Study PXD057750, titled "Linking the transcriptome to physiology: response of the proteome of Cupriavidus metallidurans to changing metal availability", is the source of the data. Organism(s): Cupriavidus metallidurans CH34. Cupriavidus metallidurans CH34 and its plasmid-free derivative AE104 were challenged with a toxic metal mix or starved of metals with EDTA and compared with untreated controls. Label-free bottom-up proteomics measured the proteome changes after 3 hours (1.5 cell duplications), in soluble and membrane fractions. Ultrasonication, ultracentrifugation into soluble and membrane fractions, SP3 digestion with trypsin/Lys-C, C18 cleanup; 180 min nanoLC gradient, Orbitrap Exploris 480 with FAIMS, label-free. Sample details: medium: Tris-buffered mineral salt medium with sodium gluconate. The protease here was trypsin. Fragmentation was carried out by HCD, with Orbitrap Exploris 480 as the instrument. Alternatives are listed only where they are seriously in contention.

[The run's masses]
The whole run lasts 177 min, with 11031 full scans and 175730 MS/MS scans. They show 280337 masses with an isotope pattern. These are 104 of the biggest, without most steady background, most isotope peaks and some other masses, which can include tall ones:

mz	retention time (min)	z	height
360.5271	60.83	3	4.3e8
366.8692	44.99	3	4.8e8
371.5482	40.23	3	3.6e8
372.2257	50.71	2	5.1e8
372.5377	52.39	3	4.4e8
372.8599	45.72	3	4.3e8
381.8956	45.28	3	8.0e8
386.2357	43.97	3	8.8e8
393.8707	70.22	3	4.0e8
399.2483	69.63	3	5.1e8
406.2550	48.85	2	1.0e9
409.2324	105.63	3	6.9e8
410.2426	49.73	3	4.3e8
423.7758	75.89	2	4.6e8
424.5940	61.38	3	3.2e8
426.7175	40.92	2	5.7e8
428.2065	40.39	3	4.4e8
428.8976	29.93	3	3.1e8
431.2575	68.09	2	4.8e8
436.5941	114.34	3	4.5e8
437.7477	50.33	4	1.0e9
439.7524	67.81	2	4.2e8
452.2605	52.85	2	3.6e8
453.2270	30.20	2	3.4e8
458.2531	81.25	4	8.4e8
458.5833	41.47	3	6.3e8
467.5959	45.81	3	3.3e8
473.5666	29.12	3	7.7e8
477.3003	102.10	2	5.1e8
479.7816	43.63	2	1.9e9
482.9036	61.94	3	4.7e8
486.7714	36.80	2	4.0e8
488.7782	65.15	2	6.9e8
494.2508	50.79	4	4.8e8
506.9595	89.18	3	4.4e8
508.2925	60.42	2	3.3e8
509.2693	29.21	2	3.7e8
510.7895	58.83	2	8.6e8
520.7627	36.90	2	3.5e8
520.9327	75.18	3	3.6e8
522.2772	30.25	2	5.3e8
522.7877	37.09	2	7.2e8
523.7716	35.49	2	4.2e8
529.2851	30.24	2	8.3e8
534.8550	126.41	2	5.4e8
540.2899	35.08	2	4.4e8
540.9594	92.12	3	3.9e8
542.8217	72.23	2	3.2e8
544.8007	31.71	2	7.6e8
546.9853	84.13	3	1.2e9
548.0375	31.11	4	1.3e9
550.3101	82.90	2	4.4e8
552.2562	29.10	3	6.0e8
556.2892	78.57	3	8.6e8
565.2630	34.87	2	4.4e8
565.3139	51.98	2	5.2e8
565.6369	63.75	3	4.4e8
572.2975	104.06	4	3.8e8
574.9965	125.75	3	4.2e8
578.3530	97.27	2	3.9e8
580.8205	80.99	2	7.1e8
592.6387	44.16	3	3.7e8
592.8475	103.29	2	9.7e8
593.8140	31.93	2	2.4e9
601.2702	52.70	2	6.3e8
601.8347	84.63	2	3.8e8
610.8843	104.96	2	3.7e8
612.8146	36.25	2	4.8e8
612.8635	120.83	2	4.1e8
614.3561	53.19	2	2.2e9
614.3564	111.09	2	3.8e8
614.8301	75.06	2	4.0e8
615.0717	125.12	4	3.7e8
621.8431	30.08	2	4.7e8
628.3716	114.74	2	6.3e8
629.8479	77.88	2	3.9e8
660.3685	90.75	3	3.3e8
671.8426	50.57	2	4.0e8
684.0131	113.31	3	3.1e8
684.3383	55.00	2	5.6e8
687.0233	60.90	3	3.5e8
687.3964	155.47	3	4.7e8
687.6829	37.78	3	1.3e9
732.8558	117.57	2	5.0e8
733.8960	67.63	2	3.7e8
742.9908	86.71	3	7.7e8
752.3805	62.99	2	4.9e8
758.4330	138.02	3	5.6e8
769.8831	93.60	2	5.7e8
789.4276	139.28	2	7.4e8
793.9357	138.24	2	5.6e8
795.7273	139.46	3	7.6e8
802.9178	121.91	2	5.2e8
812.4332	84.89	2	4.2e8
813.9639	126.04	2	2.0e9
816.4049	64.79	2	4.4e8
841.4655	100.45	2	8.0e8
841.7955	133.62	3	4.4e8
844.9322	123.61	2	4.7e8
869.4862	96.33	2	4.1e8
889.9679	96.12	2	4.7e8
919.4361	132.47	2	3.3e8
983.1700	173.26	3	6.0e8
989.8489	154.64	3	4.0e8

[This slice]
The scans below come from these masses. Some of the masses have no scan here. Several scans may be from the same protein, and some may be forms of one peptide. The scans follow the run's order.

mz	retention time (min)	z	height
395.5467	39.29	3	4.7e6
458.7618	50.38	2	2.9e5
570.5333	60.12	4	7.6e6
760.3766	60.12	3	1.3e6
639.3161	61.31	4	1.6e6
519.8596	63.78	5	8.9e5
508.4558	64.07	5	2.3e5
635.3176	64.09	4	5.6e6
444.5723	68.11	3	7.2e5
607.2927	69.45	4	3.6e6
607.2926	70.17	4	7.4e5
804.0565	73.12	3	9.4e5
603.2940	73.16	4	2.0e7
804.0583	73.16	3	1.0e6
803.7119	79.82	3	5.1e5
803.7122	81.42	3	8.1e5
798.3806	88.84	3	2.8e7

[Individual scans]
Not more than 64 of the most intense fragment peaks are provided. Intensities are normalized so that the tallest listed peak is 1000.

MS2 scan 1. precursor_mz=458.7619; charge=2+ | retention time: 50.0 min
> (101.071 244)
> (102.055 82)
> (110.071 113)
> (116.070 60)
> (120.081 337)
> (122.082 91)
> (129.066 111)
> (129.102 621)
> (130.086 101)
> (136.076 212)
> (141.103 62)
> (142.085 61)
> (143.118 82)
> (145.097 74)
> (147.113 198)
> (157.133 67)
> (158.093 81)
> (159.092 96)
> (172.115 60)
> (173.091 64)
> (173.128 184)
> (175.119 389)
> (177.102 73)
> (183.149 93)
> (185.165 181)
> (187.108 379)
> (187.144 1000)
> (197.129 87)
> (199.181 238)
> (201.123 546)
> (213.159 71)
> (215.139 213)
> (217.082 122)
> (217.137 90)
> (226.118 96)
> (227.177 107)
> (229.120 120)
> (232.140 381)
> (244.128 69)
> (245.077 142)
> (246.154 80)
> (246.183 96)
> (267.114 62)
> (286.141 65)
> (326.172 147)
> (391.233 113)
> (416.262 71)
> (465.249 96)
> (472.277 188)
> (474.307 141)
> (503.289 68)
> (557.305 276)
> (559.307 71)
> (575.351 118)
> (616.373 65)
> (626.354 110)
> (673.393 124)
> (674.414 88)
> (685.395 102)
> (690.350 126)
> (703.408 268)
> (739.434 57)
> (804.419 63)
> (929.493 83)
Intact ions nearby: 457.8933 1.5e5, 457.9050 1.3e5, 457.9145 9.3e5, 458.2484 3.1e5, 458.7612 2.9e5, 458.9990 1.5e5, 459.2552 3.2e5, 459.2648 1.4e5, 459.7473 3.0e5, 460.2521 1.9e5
Top hit: ILAM(+15.99)PEVK [90%]
From: Extra-cytoplasmic Solute Receptor (bug, Q1LH33)
Fragment ions:
| m/z | ion |
|---|---|
| 102.055 | imm. E |
| 129.102 | y1-H2O |
| 130.086 | y1-NH3 |
| 147.113 | y1 |
| 199.181 | a2 |
| 227.177 | b2 |
| 246.183 | y2 |
| 472.277 | y4 |
| 626.354 | y6-CH4SO |
| 690.350 | y6 |
| 739.434 | y7-CH4SO |

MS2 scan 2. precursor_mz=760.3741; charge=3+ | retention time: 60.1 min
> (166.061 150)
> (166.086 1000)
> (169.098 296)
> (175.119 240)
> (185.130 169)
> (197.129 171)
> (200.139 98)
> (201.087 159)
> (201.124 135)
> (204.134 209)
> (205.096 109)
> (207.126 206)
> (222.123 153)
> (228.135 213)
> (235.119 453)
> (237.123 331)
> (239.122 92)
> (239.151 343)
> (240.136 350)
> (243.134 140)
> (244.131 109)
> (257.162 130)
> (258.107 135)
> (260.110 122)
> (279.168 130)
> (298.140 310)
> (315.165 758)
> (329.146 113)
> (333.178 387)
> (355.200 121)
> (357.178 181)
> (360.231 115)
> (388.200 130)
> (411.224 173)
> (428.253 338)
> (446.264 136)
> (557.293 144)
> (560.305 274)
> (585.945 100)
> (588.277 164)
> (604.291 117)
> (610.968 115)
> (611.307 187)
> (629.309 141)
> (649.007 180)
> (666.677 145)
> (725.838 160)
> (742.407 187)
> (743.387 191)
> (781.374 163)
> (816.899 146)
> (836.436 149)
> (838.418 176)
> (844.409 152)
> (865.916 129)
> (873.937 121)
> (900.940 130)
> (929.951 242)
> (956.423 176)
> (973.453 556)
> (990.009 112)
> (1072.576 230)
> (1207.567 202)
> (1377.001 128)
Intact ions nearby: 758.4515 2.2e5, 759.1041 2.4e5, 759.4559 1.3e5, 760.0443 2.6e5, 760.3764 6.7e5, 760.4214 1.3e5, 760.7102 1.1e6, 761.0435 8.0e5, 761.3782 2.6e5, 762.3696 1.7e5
Top hit: KQMAEQGAEPHPEKPAELAAF [99%]
From: Extra-cytoplasmic Solute Receptor (bug, Q1LH33)
Fragment ions:
| m/z | ion |
|---|---|
| 166.086 | y1 |
| 237.123 | y2 |
| 239.151 | b2-H2O |
| 240.136 | b2-NH3 |
| 257.162 | b2 |
| 298.140 | internal-AEP |
| 329.146 | internal-AEQ |
| 355.200 | internal-PEK |
| 388.200 | b3 |
| 411.224 | internal-PAEL |
| 588.277 | b5 |
| 604.291 | b11²⁺ |
| 781.374 | b14²⁺ |
| 844.409 | b8 |
| 929.951 | b17²⁺ |
| 956.423 | b9-NH3 |
| 973.453 | b9 |
| 1072.576 | y10 |
| 1207.567 | b11 |

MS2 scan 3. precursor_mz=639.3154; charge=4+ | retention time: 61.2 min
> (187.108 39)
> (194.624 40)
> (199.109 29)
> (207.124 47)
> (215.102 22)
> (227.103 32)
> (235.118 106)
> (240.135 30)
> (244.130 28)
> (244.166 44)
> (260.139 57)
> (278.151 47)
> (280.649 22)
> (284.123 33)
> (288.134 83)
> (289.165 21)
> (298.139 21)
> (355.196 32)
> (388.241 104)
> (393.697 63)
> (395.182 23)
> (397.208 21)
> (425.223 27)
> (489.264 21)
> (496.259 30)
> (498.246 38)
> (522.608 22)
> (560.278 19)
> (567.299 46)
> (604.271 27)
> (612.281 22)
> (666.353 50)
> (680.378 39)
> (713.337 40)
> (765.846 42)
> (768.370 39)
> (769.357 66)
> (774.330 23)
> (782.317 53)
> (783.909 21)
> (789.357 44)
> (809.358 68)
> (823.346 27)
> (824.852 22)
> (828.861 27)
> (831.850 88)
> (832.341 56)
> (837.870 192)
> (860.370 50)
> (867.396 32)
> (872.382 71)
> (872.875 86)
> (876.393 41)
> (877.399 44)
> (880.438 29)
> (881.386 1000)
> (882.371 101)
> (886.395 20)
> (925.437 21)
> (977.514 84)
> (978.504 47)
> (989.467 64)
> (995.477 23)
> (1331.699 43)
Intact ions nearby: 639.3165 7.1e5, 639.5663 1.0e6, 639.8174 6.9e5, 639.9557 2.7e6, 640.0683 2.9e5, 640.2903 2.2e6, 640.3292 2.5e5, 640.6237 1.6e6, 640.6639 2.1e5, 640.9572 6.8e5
Top hit: KQM(+15.99)AEQGAEPHPEKPAELAAFMK [90%]
From: Extra-cytoplasmic Solute Receptor (bug, Q1LH33)
Fragment ions:
| m/z | ion |
|---|---|
| 240.135 | b2-NH3 |
| 278.151 | y2 |
| 395.182 | b7²⁺ |
| 425.223 | y3 |
| 489.264 | y9²⁺ |
| 496.259 | y4 |
| 522.608 | y14³⁺ |
| 567.299 | y5 |
| 604.271 | b5 |
| 612.281 | b11²⁺ |
| 666.353 | y12²⁺ |
| 680.378 | y6 |
| 789.357 | b7 |
| 925.437 | b9-CH4SO |
| 977.514 | y9 |
| 1331.699 | y12 |

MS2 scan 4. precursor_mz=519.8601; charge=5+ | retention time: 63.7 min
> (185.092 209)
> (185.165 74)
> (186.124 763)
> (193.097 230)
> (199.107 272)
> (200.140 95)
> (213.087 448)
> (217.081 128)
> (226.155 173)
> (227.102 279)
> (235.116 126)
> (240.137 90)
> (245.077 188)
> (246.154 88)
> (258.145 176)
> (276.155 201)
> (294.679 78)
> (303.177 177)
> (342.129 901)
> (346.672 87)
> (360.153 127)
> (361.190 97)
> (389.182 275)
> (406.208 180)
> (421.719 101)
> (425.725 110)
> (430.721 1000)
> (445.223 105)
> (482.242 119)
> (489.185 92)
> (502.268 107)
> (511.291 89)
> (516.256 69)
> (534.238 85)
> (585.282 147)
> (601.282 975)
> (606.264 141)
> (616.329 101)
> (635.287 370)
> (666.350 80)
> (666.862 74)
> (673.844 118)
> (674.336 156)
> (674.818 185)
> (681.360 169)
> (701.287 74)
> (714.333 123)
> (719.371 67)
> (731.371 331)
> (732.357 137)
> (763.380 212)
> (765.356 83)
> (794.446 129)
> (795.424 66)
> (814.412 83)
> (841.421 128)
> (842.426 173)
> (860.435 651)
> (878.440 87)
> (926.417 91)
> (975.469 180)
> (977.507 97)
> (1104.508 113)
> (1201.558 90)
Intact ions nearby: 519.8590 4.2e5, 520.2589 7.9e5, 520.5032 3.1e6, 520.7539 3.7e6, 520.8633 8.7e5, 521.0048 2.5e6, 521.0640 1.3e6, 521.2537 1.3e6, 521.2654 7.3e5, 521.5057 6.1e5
Top hit: none found

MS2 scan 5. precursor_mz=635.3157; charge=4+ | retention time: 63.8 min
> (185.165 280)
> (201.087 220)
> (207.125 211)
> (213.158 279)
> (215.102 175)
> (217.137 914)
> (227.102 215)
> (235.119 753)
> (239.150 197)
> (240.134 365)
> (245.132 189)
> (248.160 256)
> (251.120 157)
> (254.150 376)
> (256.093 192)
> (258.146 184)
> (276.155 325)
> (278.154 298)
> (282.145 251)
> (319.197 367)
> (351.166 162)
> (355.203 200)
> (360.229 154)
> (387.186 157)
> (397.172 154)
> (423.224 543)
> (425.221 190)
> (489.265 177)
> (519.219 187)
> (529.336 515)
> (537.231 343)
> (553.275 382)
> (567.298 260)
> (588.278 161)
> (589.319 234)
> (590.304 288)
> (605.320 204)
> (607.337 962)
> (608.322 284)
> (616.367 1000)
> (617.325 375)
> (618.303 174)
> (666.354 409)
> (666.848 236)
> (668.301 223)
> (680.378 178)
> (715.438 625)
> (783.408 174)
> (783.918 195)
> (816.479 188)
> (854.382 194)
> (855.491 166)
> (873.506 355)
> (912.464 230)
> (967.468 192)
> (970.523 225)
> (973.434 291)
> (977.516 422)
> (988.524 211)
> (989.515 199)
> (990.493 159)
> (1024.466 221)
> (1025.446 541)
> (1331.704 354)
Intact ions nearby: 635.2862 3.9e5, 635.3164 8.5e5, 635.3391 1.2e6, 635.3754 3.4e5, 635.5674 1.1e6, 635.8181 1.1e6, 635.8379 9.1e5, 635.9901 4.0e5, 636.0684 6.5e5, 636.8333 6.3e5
Against scan 3, this peptide measures about 16.00 Da lighter. The peaks in common include scan 3's y2, y3, y5, y6, y9, y9²⁺, y12 and y12²⁺. Moved by the same mass, divided by the ion's charge: that scan's b5 to 588.278, b7²⁺ to 387.186.
Top hit: KQMAEQGAEPHPEKPAELAAFMK [90%]
From: Extra-cytoplasmic Solute Receptor (bug, Q1LH33)
Fragment ions:
| m/z | ion |
|---|---|
| 239.150 | b2-H2O |
| 240.134 | b2-NH3 |
| 278.154 | y2 |
| 387.186 | b7²⁺ |
| 425.221 | y3 |
| 489.265 | y9²⁺ |
| 567.298 | y5 |
| 588.278 | b5 |
| 666.354 | y12²⁺ |
| 680.378 | y6 |
| 783.408 | y14²⁺ |
| 967.468 | y18-NH3²⁺ |
| 973.434 | b9 |
| 977.516 | y9 |
| 1331.704 | y12 |

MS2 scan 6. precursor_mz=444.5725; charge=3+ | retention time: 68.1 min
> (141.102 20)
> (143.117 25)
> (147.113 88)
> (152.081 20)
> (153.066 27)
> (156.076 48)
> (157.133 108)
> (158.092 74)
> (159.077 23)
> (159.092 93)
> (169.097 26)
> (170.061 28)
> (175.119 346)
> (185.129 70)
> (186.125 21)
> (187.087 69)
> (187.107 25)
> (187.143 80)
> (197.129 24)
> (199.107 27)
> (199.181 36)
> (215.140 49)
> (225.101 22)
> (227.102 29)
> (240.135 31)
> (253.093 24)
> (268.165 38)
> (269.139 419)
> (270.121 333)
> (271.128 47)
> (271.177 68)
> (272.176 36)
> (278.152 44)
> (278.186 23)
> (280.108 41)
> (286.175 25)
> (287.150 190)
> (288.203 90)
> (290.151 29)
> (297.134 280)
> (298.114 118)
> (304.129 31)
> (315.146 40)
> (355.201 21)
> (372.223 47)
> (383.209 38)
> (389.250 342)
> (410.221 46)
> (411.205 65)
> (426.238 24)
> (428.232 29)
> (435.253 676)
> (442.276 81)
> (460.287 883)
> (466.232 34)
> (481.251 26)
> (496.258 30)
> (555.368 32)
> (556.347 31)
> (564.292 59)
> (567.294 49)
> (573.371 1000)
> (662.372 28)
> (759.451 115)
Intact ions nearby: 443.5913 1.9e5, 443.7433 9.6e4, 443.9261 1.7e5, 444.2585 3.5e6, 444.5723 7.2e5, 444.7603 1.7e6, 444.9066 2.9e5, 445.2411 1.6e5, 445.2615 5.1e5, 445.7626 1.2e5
Top hit: PEKPAELAAFMK [50%]
From: Extra-cytoplasmic Solute Receptor (bug, Q1LH33), if the peptide is right
Fragment ions:
| m/z | ion |
|---|---|
| 147.113 | y1 |
| 169.097 | b3-H2O²⁺ |
| 199.107 | a2 |
| 227.102 | b2 |
| 278.152 | y2 |
| 355.201 | b3 |
| 383.209 | b7²⁺ |
| 410.221 | b8-NH3²⁺ |
| 496.258 | y4 |
| 567.294 | y5 |

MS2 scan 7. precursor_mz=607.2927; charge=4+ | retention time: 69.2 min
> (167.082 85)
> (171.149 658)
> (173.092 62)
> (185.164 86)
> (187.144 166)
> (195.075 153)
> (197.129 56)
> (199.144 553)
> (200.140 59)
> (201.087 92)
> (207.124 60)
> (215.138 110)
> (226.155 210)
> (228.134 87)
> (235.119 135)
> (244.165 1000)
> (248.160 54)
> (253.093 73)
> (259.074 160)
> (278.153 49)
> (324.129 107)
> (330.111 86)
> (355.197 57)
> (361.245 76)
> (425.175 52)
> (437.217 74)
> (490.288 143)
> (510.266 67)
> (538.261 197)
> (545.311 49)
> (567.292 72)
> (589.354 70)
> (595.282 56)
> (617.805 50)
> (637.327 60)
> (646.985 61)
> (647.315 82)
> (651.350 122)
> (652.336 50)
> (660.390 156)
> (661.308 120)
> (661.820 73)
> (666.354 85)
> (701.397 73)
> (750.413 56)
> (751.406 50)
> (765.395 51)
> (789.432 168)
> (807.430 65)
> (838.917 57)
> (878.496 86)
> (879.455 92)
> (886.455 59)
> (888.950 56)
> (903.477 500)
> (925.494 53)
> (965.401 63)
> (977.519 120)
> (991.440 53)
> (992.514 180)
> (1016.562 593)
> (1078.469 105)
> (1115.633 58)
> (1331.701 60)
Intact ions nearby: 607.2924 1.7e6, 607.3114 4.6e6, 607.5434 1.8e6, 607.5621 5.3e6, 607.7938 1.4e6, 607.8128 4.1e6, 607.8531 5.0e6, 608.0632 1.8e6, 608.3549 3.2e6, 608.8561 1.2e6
Compared with scan 3, the neutral mass is about 128.09 Da lighter. Recurring here: that scan's y2, y5, y9, y12 and y12²⁺.
Top hit: QM(+15.99)AEQGAEPHPEKPAELAAFMK [60%]
From: Extra-cytoplasmic Solute Receptor (bug, Q1LH33), if the peptide is right
Fragment ions:
| m/z | ion |
|---|---|
| 259.074 | b2-NH3 |
| 278.153 | y2 |
| 330.111 | b3-NH3 |
| 567.292 | y5 |
| 666.354 | y12²⁺ |
| 977.519 | y9 |
| 1331.701 | y12 |
Probably mixed in: VVINEAVELTK (2+, m/z 607.85): b2 199.144, y2 248.160, y3 361.245, y4 490.288, y5 589.354, y6 660.390, y7 789.432, y8 903.477, y9 1016.562, y10 1115.633

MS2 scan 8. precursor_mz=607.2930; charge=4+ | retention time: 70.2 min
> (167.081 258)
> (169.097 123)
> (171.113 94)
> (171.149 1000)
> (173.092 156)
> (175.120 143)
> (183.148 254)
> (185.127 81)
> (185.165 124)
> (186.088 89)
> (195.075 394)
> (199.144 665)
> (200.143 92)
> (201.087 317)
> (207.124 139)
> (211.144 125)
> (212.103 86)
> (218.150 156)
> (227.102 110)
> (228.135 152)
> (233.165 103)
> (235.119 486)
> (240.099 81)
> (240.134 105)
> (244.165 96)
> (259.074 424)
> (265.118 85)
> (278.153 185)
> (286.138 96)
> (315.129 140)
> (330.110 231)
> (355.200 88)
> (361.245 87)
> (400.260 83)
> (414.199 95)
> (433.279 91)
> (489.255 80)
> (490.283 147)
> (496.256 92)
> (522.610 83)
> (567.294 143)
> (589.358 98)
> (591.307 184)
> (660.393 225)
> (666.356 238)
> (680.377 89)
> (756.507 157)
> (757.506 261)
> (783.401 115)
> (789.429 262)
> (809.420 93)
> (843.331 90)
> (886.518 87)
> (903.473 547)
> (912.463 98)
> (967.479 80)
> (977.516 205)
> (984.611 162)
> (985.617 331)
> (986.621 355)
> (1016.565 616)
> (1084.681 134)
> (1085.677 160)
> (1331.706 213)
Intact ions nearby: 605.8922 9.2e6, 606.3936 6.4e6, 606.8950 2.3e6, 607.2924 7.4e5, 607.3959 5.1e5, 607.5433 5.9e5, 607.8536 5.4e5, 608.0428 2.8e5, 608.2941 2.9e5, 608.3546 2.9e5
Compared with scan 3, this peptide measures about 128.09 Da lighter. Shared peaks include scan 3's y4, y5, y6, y9, y9²⁺, y12, y12²⁺ and y14³⁺.
Top hit: QM(+15.99)AEQGAEPHPEKPAELAAFMK [90%]
From: Extra-cytoplasmic Solute Receptor (bug, Q1LH33)
Fragment ions:
| m/z | ion |
|---|---|
| 212.103 | b2-CH4SO |
| 259.074 | b2-NH3 |
| 278.153 | y2 |
| 330.110 | b3-NH3 |
| 489.255 | y9²⁺ |
| 496.256 | y4 |
| 522.610 | y14³⁺ |
| 567.294 | y5 |
| 666.356 | y12²⁺ |
| 680.377 | y6 |
| 783.401 | y14²⁺ |
| 809.420 | y7 |
| 843.331 | b8-H2O |
| 967.479 | y18-NH3²⁺ |
| 977.516 | y9 |
| 1331.706 | y12 |
Probably mixed in: VVINEAVELTK (2+, m/z 607.85): b2 199.144, y3 361.245, y4 490.283, y5 589.358, y6 660.393, y7 789.429, y8 903.473, y9 1016.565

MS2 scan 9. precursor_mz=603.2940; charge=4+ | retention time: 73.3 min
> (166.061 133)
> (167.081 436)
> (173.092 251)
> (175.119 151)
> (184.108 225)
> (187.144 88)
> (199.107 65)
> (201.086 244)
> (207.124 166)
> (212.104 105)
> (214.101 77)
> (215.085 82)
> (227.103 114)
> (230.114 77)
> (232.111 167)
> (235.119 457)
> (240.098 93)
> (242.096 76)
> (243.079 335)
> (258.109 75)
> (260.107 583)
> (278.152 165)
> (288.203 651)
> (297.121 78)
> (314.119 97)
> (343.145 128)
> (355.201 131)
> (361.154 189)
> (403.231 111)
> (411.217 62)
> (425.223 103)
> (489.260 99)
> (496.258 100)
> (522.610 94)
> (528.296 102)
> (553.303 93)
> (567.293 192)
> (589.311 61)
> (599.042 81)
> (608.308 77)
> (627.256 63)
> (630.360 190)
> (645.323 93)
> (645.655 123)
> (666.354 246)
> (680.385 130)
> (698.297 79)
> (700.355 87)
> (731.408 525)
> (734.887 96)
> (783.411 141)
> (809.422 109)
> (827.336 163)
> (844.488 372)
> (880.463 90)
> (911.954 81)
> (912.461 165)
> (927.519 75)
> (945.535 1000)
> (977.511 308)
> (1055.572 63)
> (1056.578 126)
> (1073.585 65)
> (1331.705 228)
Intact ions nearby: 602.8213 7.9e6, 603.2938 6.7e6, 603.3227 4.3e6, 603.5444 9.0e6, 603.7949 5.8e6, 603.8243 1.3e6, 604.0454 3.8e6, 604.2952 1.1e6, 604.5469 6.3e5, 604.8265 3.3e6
Relative to scan 8, this peptide measures about 16.00 Da lighter. Shared peaks include scan 8's y6, y7, y9, y9²⁺, y12, y12²⁺, y14²⁺ and y14³⁺.
Top hit: QMAEQGAEPHPEKPAELAAFMK [99%]
From: Extra-cytoplasmic Solute Receptor (bug, Q1LH33)
Fragment ions:
| m/z | ion |
|---|---|
| 232.111 | a2 |
| 240.098 | internal-GAE-H2O |
| 242.096 | b2-H2O |
| 243.079 | b2-NH3 |
| 258.109 | internal-GAE |
| 260.107 | b2 |
| 278.152 | y2 |
| 314.119 | b3-NH3 |
| 355.201 | internal-PEK |
| 425.223 | y3 |
| 489.260 | y9²⁺ |
| 496.258 | y4 |
| 522.610 | y14³⁺ |
| 553.303 | y10²⁺ |
| 567.293 | y5 |
| 589.311 | y16³⁺ |
| 599.042 | precursor-NH3⁴⁺ |
| 608.308 | y17³⁺ |
| 627.256 | b6-H2O |
| 666.354 | y12²⁺ |
| 680.385 | y6 |
| 698.297 | b7-H2O |
| 734.887 | y13²⁺ |
| 783.411 | y14²⁺ |
| 809.422 | y7 |
| 827.336 | b8-H2O |
| 880.463 | y8 |
| 911.954 | y17²⁺ |
| 912.461 | y17²⁺+i |
| 977.511 | y9 |
| 1331.705 | y12 |
Probably mixed in: MQTLTNIDLR (2+, m/z 602.82): y1 175.119, y2 288.203, b3 361.154, y3 403.231, y5 630.360, y6 731.408, y7 844.488, y8 945.535

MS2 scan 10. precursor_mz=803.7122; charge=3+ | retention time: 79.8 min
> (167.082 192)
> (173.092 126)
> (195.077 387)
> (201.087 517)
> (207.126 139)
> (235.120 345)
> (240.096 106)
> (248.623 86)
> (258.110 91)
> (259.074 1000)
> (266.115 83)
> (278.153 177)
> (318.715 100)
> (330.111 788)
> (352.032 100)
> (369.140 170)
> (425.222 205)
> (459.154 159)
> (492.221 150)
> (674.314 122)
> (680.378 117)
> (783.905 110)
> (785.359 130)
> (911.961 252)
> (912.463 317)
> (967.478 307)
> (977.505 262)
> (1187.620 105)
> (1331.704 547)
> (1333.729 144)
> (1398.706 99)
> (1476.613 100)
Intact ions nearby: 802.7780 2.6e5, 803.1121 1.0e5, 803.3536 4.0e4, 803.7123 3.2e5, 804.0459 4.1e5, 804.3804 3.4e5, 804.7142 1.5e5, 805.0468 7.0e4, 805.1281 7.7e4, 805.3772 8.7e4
Against scan 8, the neutral mass is about 17.03 Da lighter. The peaks in common include scan 8's y2, y6, y9 and y12.
Top hit: (-17.03)-QM(+15.99)AEQGAEPHPEKPAELAAFMK [90%]
From: Extra-cytoplasmic Solute Receptor (bug, Q1LH33)
Fragment ions:
| m/z | ion |
|---|---|
| 173.092 | internal-AE-CO |
| 195.077 | b2-CH4SO |
| 201.087 | internal-AE |
| 207.126 | internal-PH-CO |
| 235.120 | internal-PH |
| 240.096 | internal-EQ-H2O |
| 258.110 | internal-EQ |
| 259.074 | b2 |
| 266.115 | b3-CH4SO |
| 278.153 | y2 |
| 330.111 | b3 |
| 425.222 | y3 |
| 459.154 | b4 |
| 680.378 | y6 |
| 911.961 | y17²⁺ |
| 912.463 | y17²⁺+i |
| 967.478 | y18-NH3²⁺ |
| 977.505 | y9 |
| 1331.704 | y12 |

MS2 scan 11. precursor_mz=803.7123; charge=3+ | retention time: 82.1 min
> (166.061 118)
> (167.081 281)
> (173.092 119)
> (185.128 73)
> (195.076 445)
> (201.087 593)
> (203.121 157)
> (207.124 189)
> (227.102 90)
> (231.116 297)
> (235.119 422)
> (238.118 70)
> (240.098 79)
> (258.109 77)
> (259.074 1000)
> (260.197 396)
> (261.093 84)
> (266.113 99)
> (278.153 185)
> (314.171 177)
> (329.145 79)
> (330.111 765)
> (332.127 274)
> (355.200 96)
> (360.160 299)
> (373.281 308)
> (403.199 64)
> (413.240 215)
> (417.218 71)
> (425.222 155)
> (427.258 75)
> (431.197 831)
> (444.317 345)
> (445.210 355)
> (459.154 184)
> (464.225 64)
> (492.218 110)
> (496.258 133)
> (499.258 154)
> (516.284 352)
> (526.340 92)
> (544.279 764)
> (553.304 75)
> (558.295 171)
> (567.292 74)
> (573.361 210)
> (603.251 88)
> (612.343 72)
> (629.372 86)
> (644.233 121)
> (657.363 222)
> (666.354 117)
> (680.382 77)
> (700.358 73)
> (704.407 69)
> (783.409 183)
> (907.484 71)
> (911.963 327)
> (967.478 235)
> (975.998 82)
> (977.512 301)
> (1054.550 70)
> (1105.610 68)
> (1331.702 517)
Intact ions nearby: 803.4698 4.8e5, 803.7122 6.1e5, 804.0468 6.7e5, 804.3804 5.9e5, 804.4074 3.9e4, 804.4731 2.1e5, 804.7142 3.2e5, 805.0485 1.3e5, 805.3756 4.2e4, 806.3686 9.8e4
Same precursor as scan 10, but 2 min later. The peaks in common include that scan's b3, b4, y2, y3, y6, y9, y12 and y17²⁺.
Top hit: (-17.03)-QM(+15.99)AEQGAEPHPEKPAELAAFMK [99%]
From: Extra-cytoplasmic Solute Receptor (bug, Q1LH33)
Fragment ions:
| m/z | ion |
|---|---|
| 195.076 | b2-CH4SO |
| 240.098 | internal-GAE-H2O |
| 258.109 | internal-GAE |
| 259.074 | b2 |
| 266.113 | b3-CH4SO |
| 278.153 | y2 |
| 314.171 | internal-AEL |
| 329.145 | internal-AEQ |
| 330.111 | b3 |
| 355.200 | internal-PEK |
| 425.222 | y3 |
| 459.154 | b4 |
| 496.258 | y4 |
| 553.304 | y10²⁺ |
| 567.292 | y5 |
| 644.233 | b6 |
| 666.354 | y12²⁺ |
| 680.382 | y6 |
| 783.409 | y14²⁺ |
| 911.963 | y17²⁺ |
| 967.478 | y18-NH3²⁺ |
| 975.998 | y18²⁺ |
| 977.512 | y9 |
| 1105.610 | y10 |
| 1331.702 | y12 |

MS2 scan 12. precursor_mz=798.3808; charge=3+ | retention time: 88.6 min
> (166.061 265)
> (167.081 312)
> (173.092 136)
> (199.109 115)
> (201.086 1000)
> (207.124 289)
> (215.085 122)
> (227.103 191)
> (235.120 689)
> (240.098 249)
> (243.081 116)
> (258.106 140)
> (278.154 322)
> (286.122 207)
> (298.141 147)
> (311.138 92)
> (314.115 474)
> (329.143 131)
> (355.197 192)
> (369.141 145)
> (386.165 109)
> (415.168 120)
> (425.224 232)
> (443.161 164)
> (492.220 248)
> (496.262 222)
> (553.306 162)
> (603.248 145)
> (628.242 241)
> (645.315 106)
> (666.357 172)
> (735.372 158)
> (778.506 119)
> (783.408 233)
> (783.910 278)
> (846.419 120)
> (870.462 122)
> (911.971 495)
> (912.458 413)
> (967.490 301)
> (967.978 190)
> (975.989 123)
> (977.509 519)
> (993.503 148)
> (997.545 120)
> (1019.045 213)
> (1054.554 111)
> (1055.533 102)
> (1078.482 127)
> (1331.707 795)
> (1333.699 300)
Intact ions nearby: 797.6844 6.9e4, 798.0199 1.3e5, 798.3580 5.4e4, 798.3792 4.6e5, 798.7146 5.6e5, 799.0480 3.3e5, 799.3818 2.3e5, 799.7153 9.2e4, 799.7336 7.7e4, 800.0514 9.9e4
Relative to scan 10, this peptide measures about 15.99 Da lighter. Shared peaks include that scan's y2, y3, y9, y12 and y17²⁺. Moved by the same mass: scan 10's b2 to 243.081, b3 to 314.115, b4 to 443.161.
Top hit: (-17.03)-QMAEQGAEPHPEKPAELAAFMK [99%]
From: Extra-cytoplasmic Solute Receptor (bug, Q1LH33)
Fragment ions:
| m/z | ion |
|---|---|
| 173.092 | internal-AE-CO |
| 199.109 | internal-EP-CO |
| 201.086 | internal-AE |
| 207.124 | internal-PH-CO |
| 215.085 | a2 |
| 227.103 | internal-EP |
| 235.120 | internal-PH |
| 243.081 | b2 |
| 278.154 | y2 |
| 286.122 | a3 |
| 298.141 | internal-AEP |
| 314.115 | b3 |
| 355.197 | internal-PEK |
| 415.168 | a4 |
| 425.224 | y3 |
| 443.161 | b4 |
| 496.262 | y4 |
| 553.306 | y10²⁺ |
| 628.242 | b6 |
| 666.357 | y12²⁺ |
| 783.408 | y14²⁺ |
| 783.910 | y14²⁺+i |
| 911.971 | y17²⁺ |
| 967.490 | y18-NH3²⁺ |
| 975.989 | y18²⁺ |
| 977.509 | y9 |
| 1331.707 | y12 |

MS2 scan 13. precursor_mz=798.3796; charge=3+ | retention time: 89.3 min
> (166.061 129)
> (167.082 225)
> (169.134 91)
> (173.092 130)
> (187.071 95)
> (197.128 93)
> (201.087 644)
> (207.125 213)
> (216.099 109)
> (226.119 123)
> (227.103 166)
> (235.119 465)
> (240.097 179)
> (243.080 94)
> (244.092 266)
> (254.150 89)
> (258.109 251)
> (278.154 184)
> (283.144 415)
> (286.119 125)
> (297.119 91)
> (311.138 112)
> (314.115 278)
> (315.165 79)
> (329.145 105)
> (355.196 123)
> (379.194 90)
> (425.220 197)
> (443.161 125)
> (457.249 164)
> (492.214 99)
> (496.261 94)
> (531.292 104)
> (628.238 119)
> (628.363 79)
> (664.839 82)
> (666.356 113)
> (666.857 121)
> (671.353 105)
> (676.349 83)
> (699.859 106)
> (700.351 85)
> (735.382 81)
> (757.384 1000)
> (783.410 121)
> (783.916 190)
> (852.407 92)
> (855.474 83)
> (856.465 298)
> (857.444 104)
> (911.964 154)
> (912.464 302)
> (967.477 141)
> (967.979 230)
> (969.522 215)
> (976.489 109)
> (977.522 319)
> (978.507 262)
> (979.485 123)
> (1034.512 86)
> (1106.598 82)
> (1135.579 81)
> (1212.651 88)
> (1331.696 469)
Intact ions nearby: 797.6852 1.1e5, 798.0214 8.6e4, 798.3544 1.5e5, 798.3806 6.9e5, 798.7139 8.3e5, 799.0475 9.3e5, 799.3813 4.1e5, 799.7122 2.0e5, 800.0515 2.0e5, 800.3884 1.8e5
The same precursor as scan 12. Recurring here: that scan's y2, y3, y4, y9, y12, y12²⁺, y14²⁺ and y17²⁺.
Top hit: (-17.03)-QMAEQGAEPHPEKPAELAAFMK [99%]
From: Extra-cytoplasmic Solute Receptor (bug, Q1LH33)
Fragment ions:
| m/z | ion |
|---|---|
| 240.097 | internal-GAE-H2O |
| 243.080 | b2 |
| 258.109 | internal-GAE |
| 278.154 | y2 |
| 286.119 | a3 |
| 314.115 | b3 |
| 329.145 | internal-AEQ |
| 355.196 | internal-PEK |
| 425.220 | y3 |
| 443.161 | b4 |
| 496.261 | y4 |
| 628.238 | b6 |
| 666.356 | y12²⁺ |
| 666.857 | y12²⁺+i |
| 783.410 | y14²⁺ |
| 783.916 | y14²⁺+i |
| 911.964 | y17²⁺ |
| 912.464 | y17²⁺+i |
| 967.477 | y18-NH3²⁺ |
| 967.979 | y18-NH3²⁺+i |
| 977.522 | y9 |
| 1331.696 | y12 |

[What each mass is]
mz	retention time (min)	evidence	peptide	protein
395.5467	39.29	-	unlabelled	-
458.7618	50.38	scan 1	ILAM(+15.99)PEVK	bug
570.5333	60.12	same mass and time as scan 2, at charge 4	KQMAEQGAEPHPEKPAELAAF	bug
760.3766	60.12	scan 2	KQMAEQGAEPHPEKPAELAAF	bug
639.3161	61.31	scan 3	KQM(+15.99)AEQGAEPHPEKPAELAAFMK	bug
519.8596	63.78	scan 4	unlabelled	-
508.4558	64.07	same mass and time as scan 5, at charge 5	KQMAEQGAEPHPEKPAELAAFMK	bug
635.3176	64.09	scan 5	KQMAEQGAEPHPEKPAELAAFMK	bug
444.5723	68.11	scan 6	PEKPAELAAFMK (only a guess)	bug, if the peptide is right
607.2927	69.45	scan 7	QM(+15.99)AEQGAEPHPEKPAELAAFMK (uncertain)	bug, if the peptide is right
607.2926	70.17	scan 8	QM(+15.99)AEQGAEPHPEKPAELAAFMK	bug
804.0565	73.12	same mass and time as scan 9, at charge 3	QMAEQGAEPHPEKPAELAAFMK	bug
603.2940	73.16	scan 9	QMAEQGAEPHPEKPAELAAFMK	bug
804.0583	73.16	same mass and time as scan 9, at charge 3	QMAEQGAEPHPEKPAELAAFMK	bug
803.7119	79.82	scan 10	(-17.03)-QM(+15.99)AEQGAEPHPEKPAELAAFMK	bug
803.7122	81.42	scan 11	(-17.03)-QM(+15.99)AEQGAEPHPEKPAELAAFMK	bug
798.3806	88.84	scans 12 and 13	(-17.03)-QMAEQGAEPHPEKPAELAAFMK	bug

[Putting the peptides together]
- Scans 1, 2, 3, 5, 8, 9, 10, 11, 12 and 13: 4 peptides of Extra-cytoplasmic Solute Receptor (bug, Q1LH33). These scans cover residues 286-316 of its 334 residues. Scans 6 and 7 may belong here too.